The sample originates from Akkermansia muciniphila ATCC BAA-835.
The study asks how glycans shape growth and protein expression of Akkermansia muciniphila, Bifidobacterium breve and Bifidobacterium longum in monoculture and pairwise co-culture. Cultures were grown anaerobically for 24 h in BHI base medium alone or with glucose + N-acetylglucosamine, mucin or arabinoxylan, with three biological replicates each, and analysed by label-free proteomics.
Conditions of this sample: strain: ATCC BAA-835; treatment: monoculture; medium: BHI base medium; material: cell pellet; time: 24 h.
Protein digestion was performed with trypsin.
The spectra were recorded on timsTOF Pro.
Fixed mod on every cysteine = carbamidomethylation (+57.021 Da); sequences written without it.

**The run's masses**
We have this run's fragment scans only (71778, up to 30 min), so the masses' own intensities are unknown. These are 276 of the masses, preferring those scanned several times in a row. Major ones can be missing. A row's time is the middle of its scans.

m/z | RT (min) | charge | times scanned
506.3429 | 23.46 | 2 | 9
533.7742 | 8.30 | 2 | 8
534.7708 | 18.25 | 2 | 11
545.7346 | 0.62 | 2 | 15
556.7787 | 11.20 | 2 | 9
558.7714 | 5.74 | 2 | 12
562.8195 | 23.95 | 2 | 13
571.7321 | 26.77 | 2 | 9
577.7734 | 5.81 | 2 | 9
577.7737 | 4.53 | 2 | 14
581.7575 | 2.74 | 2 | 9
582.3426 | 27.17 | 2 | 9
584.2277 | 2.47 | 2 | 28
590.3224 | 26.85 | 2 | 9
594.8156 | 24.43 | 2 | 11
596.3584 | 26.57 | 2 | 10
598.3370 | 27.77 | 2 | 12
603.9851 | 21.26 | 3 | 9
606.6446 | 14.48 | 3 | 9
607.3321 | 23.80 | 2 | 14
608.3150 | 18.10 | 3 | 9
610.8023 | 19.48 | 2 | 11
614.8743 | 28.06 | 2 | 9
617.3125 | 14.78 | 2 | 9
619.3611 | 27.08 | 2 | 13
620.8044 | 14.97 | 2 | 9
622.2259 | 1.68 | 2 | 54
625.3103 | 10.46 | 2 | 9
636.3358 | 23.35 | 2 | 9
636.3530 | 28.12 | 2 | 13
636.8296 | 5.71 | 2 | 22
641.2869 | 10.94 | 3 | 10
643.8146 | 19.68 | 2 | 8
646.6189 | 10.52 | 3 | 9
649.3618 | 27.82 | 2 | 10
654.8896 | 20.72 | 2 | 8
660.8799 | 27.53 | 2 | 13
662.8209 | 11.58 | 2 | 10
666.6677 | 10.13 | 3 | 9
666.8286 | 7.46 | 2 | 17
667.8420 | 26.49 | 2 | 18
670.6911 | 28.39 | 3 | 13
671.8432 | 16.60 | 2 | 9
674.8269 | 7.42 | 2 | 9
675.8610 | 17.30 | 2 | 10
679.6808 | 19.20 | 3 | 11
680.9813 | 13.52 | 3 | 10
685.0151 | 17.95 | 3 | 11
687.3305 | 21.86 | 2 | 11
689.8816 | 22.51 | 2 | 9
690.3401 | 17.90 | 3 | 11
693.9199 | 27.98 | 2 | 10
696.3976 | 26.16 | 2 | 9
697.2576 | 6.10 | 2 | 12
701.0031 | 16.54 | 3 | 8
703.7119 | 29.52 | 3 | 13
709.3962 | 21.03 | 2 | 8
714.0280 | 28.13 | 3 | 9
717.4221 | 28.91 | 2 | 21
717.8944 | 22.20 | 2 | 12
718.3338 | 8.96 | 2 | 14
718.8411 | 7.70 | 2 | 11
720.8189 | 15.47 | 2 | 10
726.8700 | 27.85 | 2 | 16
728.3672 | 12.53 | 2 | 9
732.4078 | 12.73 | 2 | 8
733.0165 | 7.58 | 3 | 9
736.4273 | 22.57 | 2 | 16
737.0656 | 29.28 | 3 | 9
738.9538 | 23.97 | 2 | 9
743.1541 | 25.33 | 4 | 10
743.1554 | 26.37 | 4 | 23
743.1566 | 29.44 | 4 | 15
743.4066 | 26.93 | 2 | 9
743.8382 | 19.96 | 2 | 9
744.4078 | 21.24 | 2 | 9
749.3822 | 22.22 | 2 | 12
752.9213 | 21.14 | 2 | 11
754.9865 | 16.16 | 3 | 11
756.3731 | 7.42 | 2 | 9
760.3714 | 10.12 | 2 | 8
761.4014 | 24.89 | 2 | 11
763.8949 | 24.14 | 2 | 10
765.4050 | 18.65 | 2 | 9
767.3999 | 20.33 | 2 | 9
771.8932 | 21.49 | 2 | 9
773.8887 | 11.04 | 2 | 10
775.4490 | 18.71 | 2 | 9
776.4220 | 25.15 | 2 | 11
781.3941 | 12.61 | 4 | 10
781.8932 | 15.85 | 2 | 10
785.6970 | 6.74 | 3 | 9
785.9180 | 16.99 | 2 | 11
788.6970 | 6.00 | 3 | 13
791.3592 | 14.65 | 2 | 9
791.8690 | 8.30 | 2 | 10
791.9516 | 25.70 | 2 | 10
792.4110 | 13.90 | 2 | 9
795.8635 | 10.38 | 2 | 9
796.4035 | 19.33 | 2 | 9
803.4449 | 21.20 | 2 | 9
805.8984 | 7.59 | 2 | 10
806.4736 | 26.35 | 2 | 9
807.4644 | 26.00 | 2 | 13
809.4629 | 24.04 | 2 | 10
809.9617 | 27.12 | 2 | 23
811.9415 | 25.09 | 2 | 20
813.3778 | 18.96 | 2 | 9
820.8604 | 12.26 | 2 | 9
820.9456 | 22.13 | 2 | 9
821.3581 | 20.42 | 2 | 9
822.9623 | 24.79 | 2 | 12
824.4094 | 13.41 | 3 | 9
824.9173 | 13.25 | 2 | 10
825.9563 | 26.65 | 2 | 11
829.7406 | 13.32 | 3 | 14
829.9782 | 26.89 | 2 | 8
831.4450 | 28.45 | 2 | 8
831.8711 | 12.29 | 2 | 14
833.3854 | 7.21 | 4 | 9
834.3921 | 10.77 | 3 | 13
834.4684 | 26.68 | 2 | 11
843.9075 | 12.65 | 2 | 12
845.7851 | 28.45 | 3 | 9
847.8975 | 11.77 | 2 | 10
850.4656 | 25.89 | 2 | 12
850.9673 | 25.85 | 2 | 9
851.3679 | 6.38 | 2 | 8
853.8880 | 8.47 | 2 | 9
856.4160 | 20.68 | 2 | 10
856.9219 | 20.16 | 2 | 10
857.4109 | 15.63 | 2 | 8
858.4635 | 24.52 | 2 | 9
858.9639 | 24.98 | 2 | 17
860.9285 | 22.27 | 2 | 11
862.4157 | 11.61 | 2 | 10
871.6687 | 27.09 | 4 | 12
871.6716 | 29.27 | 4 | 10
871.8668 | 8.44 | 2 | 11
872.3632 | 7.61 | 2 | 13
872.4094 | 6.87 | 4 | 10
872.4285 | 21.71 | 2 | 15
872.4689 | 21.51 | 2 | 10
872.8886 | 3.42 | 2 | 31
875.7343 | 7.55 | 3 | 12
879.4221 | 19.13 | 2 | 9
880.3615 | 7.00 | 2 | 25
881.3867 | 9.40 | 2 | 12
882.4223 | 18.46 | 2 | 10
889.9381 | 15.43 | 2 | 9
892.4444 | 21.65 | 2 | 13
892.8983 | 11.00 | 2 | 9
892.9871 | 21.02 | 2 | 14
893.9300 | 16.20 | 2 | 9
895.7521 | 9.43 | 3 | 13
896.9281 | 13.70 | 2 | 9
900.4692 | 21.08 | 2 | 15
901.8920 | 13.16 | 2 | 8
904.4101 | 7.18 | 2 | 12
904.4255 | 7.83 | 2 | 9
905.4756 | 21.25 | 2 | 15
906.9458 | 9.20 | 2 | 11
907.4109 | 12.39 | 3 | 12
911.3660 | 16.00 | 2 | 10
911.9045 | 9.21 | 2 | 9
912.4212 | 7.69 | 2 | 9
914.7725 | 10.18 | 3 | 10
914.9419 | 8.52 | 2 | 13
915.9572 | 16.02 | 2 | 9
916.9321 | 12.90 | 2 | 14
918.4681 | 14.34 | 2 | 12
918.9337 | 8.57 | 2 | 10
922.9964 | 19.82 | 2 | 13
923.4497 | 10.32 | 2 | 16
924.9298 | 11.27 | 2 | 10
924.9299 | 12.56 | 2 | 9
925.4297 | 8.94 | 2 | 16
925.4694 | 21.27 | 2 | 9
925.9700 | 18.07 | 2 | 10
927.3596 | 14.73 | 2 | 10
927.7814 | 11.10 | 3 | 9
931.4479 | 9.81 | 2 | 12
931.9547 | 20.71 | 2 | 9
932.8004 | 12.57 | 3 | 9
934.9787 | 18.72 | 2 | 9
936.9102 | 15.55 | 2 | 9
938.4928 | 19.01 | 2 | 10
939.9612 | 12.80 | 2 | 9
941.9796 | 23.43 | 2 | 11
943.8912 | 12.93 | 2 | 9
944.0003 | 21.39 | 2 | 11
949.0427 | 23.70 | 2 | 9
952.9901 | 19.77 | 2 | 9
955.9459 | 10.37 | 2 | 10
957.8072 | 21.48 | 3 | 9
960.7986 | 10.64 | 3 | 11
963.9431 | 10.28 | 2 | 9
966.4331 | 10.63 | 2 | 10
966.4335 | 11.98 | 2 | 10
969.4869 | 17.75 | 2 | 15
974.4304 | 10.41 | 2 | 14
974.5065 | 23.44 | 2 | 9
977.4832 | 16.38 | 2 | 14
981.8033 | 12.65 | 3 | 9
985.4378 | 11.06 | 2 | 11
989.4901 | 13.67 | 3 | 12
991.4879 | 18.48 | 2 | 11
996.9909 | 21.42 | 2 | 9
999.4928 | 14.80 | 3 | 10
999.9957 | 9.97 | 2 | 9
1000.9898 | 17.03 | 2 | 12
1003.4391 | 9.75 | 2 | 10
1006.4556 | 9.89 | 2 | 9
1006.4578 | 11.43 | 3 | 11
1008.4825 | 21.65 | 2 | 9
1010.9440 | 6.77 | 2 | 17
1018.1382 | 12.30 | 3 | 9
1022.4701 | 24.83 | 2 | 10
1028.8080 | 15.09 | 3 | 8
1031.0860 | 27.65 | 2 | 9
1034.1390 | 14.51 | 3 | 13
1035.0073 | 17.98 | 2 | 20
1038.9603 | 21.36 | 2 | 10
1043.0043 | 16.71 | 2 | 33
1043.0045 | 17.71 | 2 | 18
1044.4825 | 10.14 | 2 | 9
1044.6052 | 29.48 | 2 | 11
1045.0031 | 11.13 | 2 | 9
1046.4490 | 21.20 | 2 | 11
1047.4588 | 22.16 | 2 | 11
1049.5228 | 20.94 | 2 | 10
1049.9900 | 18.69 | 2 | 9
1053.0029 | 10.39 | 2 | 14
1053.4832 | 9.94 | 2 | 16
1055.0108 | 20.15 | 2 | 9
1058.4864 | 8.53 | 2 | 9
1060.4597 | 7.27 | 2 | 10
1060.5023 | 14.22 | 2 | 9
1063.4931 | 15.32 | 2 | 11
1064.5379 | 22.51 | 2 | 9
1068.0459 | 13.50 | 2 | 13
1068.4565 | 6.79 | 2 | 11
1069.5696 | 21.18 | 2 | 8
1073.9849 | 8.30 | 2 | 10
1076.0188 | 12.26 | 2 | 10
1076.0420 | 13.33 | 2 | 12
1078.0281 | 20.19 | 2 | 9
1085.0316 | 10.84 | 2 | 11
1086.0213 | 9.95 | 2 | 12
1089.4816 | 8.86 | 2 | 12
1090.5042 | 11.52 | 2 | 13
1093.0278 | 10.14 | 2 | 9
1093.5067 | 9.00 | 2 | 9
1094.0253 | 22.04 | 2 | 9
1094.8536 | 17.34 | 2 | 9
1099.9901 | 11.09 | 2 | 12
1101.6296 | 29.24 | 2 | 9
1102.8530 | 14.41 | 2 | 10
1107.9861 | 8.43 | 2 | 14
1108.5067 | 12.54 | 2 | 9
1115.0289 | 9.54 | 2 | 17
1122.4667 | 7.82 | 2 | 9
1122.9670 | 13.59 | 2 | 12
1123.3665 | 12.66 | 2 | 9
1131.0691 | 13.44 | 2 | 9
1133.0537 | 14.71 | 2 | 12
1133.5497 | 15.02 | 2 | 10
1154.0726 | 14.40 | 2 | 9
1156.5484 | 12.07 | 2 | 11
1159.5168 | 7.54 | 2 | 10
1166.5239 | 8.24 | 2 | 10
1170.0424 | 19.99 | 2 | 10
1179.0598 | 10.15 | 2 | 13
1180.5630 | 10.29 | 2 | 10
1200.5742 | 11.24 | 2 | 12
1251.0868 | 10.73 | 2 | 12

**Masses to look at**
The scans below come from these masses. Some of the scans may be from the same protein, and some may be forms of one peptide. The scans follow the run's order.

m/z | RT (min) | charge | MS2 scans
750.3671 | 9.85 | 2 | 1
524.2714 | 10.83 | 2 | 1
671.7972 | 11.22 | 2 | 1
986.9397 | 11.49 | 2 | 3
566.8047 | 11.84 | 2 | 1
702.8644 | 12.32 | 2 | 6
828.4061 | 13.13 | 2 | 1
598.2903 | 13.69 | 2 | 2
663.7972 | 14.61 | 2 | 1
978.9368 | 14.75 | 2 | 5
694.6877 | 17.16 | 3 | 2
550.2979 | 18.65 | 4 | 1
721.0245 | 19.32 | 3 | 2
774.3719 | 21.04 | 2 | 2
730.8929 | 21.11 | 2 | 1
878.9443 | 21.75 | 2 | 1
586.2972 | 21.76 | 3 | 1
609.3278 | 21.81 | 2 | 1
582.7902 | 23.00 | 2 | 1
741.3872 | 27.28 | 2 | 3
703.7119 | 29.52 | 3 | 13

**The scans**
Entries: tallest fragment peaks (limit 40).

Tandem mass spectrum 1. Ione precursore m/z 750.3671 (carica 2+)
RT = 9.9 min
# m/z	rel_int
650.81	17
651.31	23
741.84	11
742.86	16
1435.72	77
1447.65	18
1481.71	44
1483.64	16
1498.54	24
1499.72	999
What it could be:
1) HAAETGQM(+15.99)EQLIR [60%]
2) something unlisted [40%]
Explained peaks: precursor-NH3++ 741.84, precursor 1499.72

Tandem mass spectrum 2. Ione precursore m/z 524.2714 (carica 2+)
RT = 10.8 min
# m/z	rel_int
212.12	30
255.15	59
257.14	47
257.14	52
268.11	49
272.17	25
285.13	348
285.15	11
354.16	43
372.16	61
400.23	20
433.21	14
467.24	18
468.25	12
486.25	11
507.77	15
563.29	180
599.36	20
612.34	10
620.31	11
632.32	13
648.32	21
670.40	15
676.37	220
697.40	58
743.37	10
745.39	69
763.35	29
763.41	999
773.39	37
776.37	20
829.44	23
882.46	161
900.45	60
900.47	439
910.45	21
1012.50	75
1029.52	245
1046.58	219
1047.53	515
What it could be:
1) FHSIYQPR [75%]
2) FHSLYQPR [20%]
Explained peaks (top candidate): y2 272.17, y3 400.23, y4 563.29, y5 676.37, y6 763.41, y7 900.47, b2 285.13, b3 372.16, b5 648.32, b6 776.37, y2-NH3 255.15, y6-H2O 745.39, y7-H2O 882.46, b3-H2O 354.16, b4-H2O 467.24, a2 257.14, precursor 1047.53

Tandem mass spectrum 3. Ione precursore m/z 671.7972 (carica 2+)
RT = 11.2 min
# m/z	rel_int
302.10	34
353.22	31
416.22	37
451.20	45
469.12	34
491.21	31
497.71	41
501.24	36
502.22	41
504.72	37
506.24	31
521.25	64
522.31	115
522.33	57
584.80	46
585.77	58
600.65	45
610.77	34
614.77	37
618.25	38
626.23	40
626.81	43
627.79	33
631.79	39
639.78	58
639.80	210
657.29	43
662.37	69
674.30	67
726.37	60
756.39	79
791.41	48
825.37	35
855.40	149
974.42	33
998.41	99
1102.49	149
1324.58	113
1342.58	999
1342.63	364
What it could be:
1) DGEWEGM(+15.99)PLHR [90%]
Explained peaks: y4 522.31, y6 726.37, y7 855.40, y8++ 521.25, y9++ 585.77, b3 302.10, y6-CH4SO 662.37, y7-CH4SO 791.41, precursor-CH4SO++ 639.80, precursor 1342.58

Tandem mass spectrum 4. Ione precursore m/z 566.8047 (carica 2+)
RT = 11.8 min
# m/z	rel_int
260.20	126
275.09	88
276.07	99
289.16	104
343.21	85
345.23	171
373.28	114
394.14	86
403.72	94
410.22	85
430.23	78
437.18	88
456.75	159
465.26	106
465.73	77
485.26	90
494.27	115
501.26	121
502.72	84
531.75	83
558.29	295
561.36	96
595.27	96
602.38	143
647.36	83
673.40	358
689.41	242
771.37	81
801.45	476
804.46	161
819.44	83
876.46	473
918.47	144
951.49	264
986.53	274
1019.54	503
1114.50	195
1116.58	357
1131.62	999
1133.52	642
What it could be: unidentified

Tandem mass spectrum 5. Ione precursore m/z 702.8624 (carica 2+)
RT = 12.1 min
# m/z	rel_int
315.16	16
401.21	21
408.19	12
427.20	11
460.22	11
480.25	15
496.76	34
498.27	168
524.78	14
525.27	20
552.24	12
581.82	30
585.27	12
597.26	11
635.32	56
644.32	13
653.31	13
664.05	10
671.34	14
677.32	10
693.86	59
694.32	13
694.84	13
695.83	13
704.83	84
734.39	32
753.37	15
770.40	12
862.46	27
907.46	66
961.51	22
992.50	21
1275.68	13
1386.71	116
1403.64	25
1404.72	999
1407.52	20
What it could be:
1) ENLSVQVHPPER [99%]
Explained peaks: y3 401.21, y4 498.27, y5 635.32, y6 734.39, y7 862.46, y8 961.51, y9++ 524.78, y11 1275.68, b6 671.34, b7 770.40, b8 907.46, y4-H2O 480.25, b5-H2O 525.27, b7-NH3 753.37, precursor-H2O++ 693.86, precursor 1404.72, NLS internal 315.16

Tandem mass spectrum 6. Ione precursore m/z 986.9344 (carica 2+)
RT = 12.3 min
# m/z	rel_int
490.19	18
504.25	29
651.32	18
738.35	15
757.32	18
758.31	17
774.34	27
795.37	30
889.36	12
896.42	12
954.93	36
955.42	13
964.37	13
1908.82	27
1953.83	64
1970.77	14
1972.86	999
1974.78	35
What it could be:
1) LGM(+15.99)GDGNLDTSTGSFSQNR [90%]
Explained peaks: y4 504.25, y5 651.32, y6 738.35, y7 795.37, y8 896.42, b5 490.19, b8 774.34, b9 889.36, b8-NH3 757.32, precursor-CH4SO++ 954.93, precursor 1972.86

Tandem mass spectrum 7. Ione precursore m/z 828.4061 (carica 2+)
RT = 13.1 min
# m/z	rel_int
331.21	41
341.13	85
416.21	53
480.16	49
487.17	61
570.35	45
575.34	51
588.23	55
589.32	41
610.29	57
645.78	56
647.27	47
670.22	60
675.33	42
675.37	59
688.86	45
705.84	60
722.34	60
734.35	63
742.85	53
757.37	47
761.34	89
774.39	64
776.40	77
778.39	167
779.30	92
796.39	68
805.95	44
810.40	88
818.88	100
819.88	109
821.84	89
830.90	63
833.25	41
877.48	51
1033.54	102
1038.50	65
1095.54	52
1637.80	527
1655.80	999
What it could be: unassigned

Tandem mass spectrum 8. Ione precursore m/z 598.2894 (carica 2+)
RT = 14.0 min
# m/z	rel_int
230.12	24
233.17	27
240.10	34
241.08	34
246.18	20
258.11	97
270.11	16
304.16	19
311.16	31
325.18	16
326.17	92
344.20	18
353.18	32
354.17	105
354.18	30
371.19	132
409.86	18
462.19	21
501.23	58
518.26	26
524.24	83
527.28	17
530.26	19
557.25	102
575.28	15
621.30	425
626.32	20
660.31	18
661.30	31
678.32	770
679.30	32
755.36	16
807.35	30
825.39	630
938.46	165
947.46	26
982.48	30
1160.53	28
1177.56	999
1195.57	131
What it could be:
1) QEIFGPGYER [99%]
Explained peaks: y2 304.16, y4 524.24, y5 621.30, y5++ 311.16, y6 678.32, y7 825.39, y8 938.46, b2 258.11, b3 371.19, b4 518.26, b5 575.28, y6-H2O 660.31, y6-NH3 661.30, b2-H2O 240.10, b2-NH3 241.08, b3-H2O 353.18, b3-NH3 354.17, b4-NH3 501.23, a2 230.12, precursor 1195.57

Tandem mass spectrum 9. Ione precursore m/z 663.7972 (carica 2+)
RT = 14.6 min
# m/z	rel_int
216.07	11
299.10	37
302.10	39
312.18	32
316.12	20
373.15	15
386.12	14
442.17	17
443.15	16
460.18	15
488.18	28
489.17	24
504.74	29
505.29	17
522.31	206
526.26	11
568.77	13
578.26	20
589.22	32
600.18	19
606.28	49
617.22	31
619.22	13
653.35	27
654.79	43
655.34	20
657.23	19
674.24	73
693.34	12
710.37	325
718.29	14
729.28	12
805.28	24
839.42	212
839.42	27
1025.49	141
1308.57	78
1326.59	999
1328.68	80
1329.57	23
Compared with scan 3, the neutral mass is about 16.00 Da lighter. Shared peaks include scan 3's b3 and y4. Shifted by that mass: that scan's y6 to 710.37, y7 to 839.42.
What it could be:
1) DGEWEGMPLHR [99%]
Explained peaks: y2 312.18, y4 522.31, y5 653.35, y6 710.37, y7 839.42, y8 1025.49, y10++ 606.28, b3 302.10, b4 488.18, b5 617.22, b6 674.24, b7 805.28, y4-NH3 505.29, y6-NH3 693.34, y8-NH3++ 504.74, y9-H2O++ 568.77, a5 589.22, precursor-H2O++ 654.79, precursor 1326.59, EW internal 316.12, GEW internal 373.15

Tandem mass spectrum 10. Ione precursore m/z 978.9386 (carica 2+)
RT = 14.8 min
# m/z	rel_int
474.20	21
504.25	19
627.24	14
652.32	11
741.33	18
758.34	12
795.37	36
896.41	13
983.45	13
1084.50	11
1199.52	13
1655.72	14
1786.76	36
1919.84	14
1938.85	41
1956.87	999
Against scan 6, this peptide measures about 15.99 Da lighter. Recurring here: scan 6's y4, y7 and y8. Moved by the same mass: that scan's b5 to 474.20, b8 to 758.34.
What it could be:
1) LGMGDGNLDTSTGSFSQNR [99%]
Explained peaks: y4 504.25, y7 795.37, y8 896.41, y9 983.45, y10 1084.50, y11 1199.52, y16 1655.72, y17 1786.76, b5 474.20, b8 758.34, precursor 1956.87

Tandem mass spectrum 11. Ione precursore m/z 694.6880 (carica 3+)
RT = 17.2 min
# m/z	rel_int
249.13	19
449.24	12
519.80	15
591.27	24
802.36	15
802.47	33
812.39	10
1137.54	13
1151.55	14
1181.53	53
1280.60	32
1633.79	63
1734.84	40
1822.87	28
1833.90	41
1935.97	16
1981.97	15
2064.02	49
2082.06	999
What it could be:
1) TWNREDLEHVTLEQALK [90%]
Explained peaks: y7 802.47, y9++ 519.80, b6 802.36, b9 1181.53, b9++ 591.27, b10 1280.60, b13++ 812.39, b15 1822.87, b16 1935.97, precursor 2082.06
Looks chimeric with: TFVTPLVEEKEEGMAM(+15.99)VR (3+), giving b4 449.24, y14 1633.79, y15 1734.84, y16 1833.90

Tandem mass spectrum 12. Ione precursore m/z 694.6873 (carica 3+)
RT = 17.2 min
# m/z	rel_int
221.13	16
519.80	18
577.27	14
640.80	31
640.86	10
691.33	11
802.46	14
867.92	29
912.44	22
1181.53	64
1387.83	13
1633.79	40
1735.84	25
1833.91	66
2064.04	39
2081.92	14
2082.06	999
The same precursor as scan 11 and at about the same time. The peaks in common include scan 11's b9, y7 and y9++.
What it could be:
1) TWNREDLEHVTLEQALK [90%]
Explained peaks: y7 802.46, y9++ 519.80, y11++ 640.86, b9 1181.53, b10++ 640.80, b11++ 691.33, precursor 2082.06

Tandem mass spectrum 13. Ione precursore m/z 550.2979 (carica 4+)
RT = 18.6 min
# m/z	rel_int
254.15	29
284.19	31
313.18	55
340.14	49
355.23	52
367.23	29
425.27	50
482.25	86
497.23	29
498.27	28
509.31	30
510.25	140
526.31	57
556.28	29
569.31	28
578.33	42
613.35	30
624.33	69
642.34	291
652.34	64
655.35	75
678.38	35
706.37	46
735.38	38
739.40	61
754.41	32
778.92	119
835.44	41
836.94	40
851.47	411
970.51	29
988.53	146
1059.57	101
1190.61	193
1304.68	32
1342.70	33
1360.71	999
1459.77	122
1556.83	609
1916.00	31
What it could be:
1) IGIAATDPVGIMAHPVETIHR [99%]
Explained peaks: y3 425.27, y4 526.31, y5 655.35, y6 754.41, y7 851.47, y8 988.53, y9 1059.57, y10 1190.61, y11++ 652.34, y12 1360.71, y13 1459.77, y14 1556.83, y14++ 778.92, b3 284.19, b4 355.23, b7 642.34, b8 739.40, b17++ 836.94, y8-H2O 970.51, y12-H2O 1342.70, b6-H2O 509.31, b7-H2O 624.33, GIAA internal 313.18, MAH internal 340.14, PVGI internal 367.23, PVGIM internal 498.27, PVGIMA internal 569.31

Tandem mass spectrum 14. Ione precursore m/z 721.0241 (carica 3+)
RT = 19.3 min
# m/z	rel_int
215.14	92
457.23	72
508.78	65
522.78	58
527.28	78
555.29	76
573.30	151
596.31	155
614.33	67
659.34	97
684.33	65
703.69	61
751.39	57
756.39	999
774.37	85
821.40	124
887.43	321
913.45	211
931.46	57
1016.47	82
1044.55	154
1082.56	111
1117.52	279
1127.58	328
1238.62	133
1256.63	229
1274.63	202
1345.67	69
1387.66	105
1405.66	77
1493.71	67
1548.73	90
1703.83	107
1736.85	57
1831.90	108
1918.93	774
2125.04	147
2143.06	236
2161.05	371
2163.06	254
What it could be:
1) ELSQRPGYLTEMPYFTTK [99%]
Explained peaks: y5 659.34, y6 756.39, y7 887.43, y8 1016.47, y9 1117.52, y13++ 774.37, y14 1703.83, y15 1831.90, y16 1918.93, b5 614.33, b8 931.46, b9 1044.55, b9++ 522.78, b10++ 573.30, b11 1274.63, b12 1405.66, b5-H2O 596.31, b7-NH3 751.39, b8-H2O 913.45, b8-H2O++ 457.23, b10-H2O 1127.58, b11-H2O 1256.63, b12-H2O 1387.66, a2 215.14, precursor 2161.05

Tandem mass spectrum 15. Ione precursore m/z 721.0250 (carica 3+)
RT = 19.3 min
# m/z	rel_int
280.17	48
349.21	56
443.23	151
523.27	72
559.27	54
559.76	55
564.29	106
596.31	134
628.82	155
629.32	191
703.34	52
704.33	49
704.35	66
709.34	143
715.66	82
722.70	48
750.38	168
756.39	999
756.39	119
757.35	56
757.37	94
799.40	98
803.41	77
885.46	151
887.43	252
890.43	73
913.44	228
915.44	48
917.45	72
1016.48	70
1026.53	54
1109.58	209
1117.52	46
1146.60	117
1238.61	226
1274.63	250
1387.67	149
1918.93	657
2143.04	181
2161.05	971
The same precursor as scan 14 and at about the same time. The peaks in common include that scan's b11, y6, y7, y8, y9 and y16.
What it could be:
1) ELSQRPGYLTEMPYFTTK [90%]
Explained peaks: y3 349.21, y6 756.39, y7 887.43, y8 1016.48, y9 1117.52, y9++ 559.27, y16 1918.93, b11 1274.63, b12++ 703.34, b5-H2O 596.31, b9-H2O 1026.53, b10-H2O++ 564.29, b11-H2O++ 628.82, b12-H2O 1387.67, precursor 2161.05, b11-H2O++ isotope 629.32

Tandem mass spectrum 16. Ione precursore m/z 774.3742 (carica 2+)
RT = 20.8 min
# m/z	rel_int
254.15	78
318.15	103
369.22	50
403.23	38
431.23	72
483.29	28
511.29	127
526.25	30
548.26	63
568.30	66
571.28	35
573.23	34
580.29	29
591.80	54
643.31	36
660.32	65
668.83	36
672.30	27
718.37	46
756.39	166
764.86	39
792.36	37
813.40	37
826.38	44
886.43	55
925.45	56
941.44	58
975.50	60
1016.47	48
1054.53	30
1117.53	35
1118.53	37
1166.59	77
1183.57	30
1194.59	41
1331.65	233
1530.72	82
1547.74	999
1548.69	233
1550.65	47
Against scan 14, the neutral mass is about 613.32 Da lighter. Recurring here: scan 14's y6, y8 and y9. Shifted by that mass: scan 14's b8 to 318.15 (b3 here), b9 to 431.23 (b4 here).
What it could be:
1) PGYLTEMPYFTTK [85%]
2) something unlisted [15%]
Explained peaks: y6 756.39, y8 1016.47, y9 1117.53, b3 318.15, b4 431.23, b7 792.36, b6-H2O 643.31, a4 403.23, precursor 1547.74, y9 isotope 1118.53

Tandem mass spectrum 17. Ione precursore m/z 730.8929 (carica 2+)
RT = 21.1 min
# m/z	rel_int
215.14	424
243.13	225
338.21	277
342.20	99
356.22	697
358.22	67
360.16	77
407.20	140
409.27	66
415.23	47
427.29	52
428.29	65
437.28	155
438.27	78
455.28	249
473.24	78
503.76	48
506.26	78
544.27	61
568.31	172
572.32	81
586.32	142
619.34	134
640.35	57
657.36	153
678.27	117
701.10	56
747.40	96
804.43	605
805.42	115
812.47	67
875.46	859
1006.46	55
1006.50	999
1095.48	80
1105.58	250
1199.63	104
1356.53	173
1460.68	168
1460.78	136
What it could be:
1) EILVMAGQIVMEK [99%]
Explained peaks: y3 407.20, y4 506.26, y5 619.34, y6 747.40, y7 804.43, y8 875.46, y9 1006.50, y9++ 503.76, y10 1105.58, b2 243.13, b3 356.22, b4 455.28, b5 586.32, b6 657.36, y10-H2O++ 544.27, b3-H2O 338.21, b4-H2O 437.28, b5-H2O 568.31, a2 215.14, a4 427.29, precursor 1460.78, VME internal 360.16, LVMA internal 415.23, IVME internal 473.24

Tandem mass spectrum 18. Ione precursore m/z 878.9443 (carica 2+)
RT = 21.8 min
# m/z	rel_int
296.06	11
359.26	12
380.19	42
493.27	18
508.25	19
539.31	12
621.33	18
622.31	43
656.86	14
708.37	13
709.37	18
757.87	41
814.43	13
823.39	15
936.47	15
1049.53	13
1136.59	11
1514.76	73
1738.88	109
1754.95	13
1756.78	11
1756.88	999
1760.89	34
What it could be:
1) ELHLEQALDSIGEFR [99%]
Explained peaks: y4 508.25, y5 621.33, y6 708.37, y7 823.39, y8 936.47, y13 1514.76, y14++ 814.43, b3 380.19, b4 493.27, b5 622.31, b9 1049.53, b13-H2O++ 709.37, precursor 1756.88

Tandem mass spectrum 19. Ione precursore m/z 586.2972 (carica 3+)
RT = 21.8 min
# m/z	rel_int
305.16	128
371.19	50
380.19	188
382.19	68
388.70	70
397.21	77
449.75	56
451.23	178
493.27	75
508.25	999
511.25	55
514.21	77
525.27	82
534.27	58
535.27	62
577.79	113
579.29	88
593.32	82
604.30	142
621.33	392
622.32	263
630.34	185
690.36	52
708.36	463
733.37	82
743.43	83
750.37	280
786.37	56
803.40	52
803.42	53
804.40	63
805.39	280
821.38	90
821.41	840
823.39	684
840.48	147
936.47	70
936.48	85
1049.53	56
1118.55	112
The same neutral mass as scan 18, in a different charge state and at about the same time. Recurring here: scan 18's b4, b5, b9, y4, y5, y6, y7 and y8.
What it could be:
1) ELHLEQALDSIGEFR [99%]
Explained peaks: y3 451.23, y4 508.25, y5 621.33, y6 708.36, y7 823.39, y8 936.48, b3 380.19, b4 493.27, b5 622.32, b6 750.37, b7 821.41, b9 1049.53, b9++ 525.27, y2-NH3 305.16, y6-H2O 690.36, y7-H2O 805.39, b5-H2O 604.30, b7-H2O 803.40, b10-H2O 1118.55, LEQ internal 371.19

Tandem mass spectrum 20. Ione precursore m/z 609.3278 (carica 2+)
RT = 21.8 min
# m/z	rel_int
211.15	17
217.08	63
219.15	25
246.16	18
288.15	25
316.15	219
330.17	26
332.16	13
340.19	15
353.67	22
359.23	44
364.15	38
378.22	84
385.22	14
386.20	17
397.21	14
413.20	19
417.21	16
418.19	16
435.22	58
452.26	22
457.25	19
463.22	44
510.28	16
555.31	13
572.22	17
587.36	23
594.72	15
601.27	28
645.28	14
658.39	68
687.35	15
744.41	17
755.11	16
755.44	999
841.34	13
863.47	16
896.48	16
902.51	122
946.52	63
What it could be:
1) TDVFPALDLAR [99%]
Explained peaks: y5 587.36, y6 658.39, y7 755.44, y7++ 378.22, y8 902.51, b2 217.08, b3 316.15, b4 463.22, a4 435.22, PALD internal 397.21

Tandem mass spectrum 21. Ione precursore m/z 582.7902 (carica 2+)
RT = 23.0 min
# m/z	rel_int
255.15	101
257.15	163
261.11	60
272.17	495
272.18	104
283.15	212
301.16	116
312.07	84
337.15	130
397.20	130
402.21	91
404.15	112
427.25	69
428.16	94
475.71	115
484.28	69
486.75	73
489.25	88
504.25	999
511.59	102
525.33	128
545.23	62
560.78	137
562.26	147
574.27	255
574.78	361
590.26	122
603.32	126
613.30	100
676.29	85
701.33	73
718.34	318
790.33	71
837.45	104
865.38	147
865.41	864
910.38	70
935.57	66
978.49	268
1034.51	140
What it could be:
1) WLFDVPMEK [99%]
Explained peaks: y4 504.25, y5 603.32, y6 718.34, y7 865.41, y8 978.49, b4 562.26, a2 272.18, precursor-NH3++ 574.27, precursor-NH3++ isotope 574.78

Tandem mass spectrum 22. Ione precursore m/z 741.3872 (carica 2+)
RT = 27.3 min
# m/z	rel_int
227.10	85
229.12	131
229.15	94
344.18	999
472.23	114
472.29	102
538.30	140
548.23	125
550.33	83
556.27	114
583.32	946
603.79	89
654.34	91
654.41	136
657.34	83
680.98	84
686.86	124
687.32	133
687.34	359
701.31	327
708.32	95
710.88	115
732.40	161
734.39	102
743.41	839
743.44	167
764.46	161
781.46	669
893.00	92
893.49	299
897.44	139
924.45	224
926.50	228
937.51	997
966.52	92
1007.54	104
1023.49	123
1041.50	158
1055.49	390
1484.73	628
What it could be: unknown

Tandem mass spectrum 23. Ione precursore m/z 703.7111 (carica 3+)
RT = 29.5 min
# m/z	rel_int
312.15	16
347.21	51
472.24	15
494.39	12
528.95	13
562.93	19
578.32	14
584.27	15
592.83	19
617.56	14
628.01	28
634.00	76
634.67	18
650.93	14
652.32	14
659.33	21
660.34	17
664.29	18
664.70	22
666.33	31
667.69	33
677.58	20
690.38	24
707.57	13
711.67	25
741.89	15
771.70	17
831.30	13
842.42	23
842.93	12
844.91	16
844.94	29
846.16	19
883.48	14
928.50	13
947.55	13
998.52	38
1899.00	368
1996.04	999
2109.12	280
What it could be: no peptide assigned

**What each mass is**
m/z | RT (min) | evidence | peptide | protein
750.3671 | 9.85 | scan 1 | HAAETGQM(+15.99)EQLIR (uncertain) | Mannose-6-phosphate isomerase (B2URI5), if the peptide is right
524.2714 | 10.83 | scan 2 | FHSIYQPR (I or L uncertain) | Mannose-6-phosphate isomerase (B2URI5)
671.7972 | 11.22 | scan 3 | DGEWEGM(+15.99)PLHR | Mannose-6-phosphate isomerase (B2URI5)
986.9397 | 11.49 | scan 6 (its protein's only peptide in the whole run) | LGM(+15.99)GDGNLDTSTGSFSQNR | Ice-binding protein C-terminal domain-containing protein (B2UMA9) (rests on one peptide)
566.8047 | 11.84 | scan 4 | unassigned | -
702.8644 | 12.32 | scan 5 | ENLSVQVHPPER | Mannose-6-phosphate isomerase (B2URI5)
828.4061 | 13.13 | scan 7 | unassigned | -
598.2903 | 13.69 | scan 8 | QEIFGPGYER | Mannose-6-phosphate isomerase (B2URI5)
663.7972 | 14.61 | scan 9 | DGEWEGMPLHR | Mannose-6-phosphate isomerase (B2URI5)
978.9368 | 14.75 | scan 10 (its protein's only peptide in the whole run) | LGMGDGNLDTSTGSFSQNR | Ice-binding protein C-terminal domain-containing protein (B2UMA9) (rests on one peptide)
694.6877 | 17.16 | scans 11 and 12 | TWNREDLEHVTLEQALK | dxr
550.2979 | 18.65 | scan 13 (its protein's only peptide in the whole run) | IGIAATDPVGIMAHPVETIHR | Putative pre-16S rRNA nuclease (B2URD1) (rests on one peptide)
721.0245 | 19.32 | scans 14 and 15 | ELSQRPGYLTEMPYFTTK | Mannose-6-phosphate isomerase (B2URI5)
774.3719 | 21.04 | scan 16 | PGYLTEMPYFTTK | Mannose-6-phosphate isomerase (B2URI5)
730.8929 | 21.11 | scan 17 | EILVMAGQIVMEK | dxr
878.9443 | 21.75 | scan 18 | ELHLEQALDSIGEFR | Mannose-6-phosphate isomerase (B2URI5)
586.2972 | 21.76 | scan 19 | ELHLEQALDSIGEFR | Mannose-6-phosphate isomerase (B2URI5)
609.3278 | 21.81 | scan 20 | TDVFPALDLAR | dxr
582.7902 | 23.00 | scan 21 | WLFDVPMEK | dxr
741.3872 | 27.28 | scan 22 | unassigned | -
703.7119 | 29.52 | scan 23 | unassigned | -

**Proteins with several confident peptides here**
- Scans 2, 3, 5, 8, 9, 14, 15, 16, 18 and 19: 7 peptides of Mannose-6-phosphate isomerase (Amuc_1245, B2URI5). These scans cover residues 6-13, 53-63, 70-79, 94-105 and 210-242 of its 306 residues. Scan 1 may belong here too.
- Scans 11, 12, 17, 20 and 21: 4 peptides of 1-deoxy-D-xylulose 5-phosphate reductoisomerase (dxr, B2UMJ9). These scans cover residues 124-136, 182-198, 227-235 and 302-312 of its 391 residues.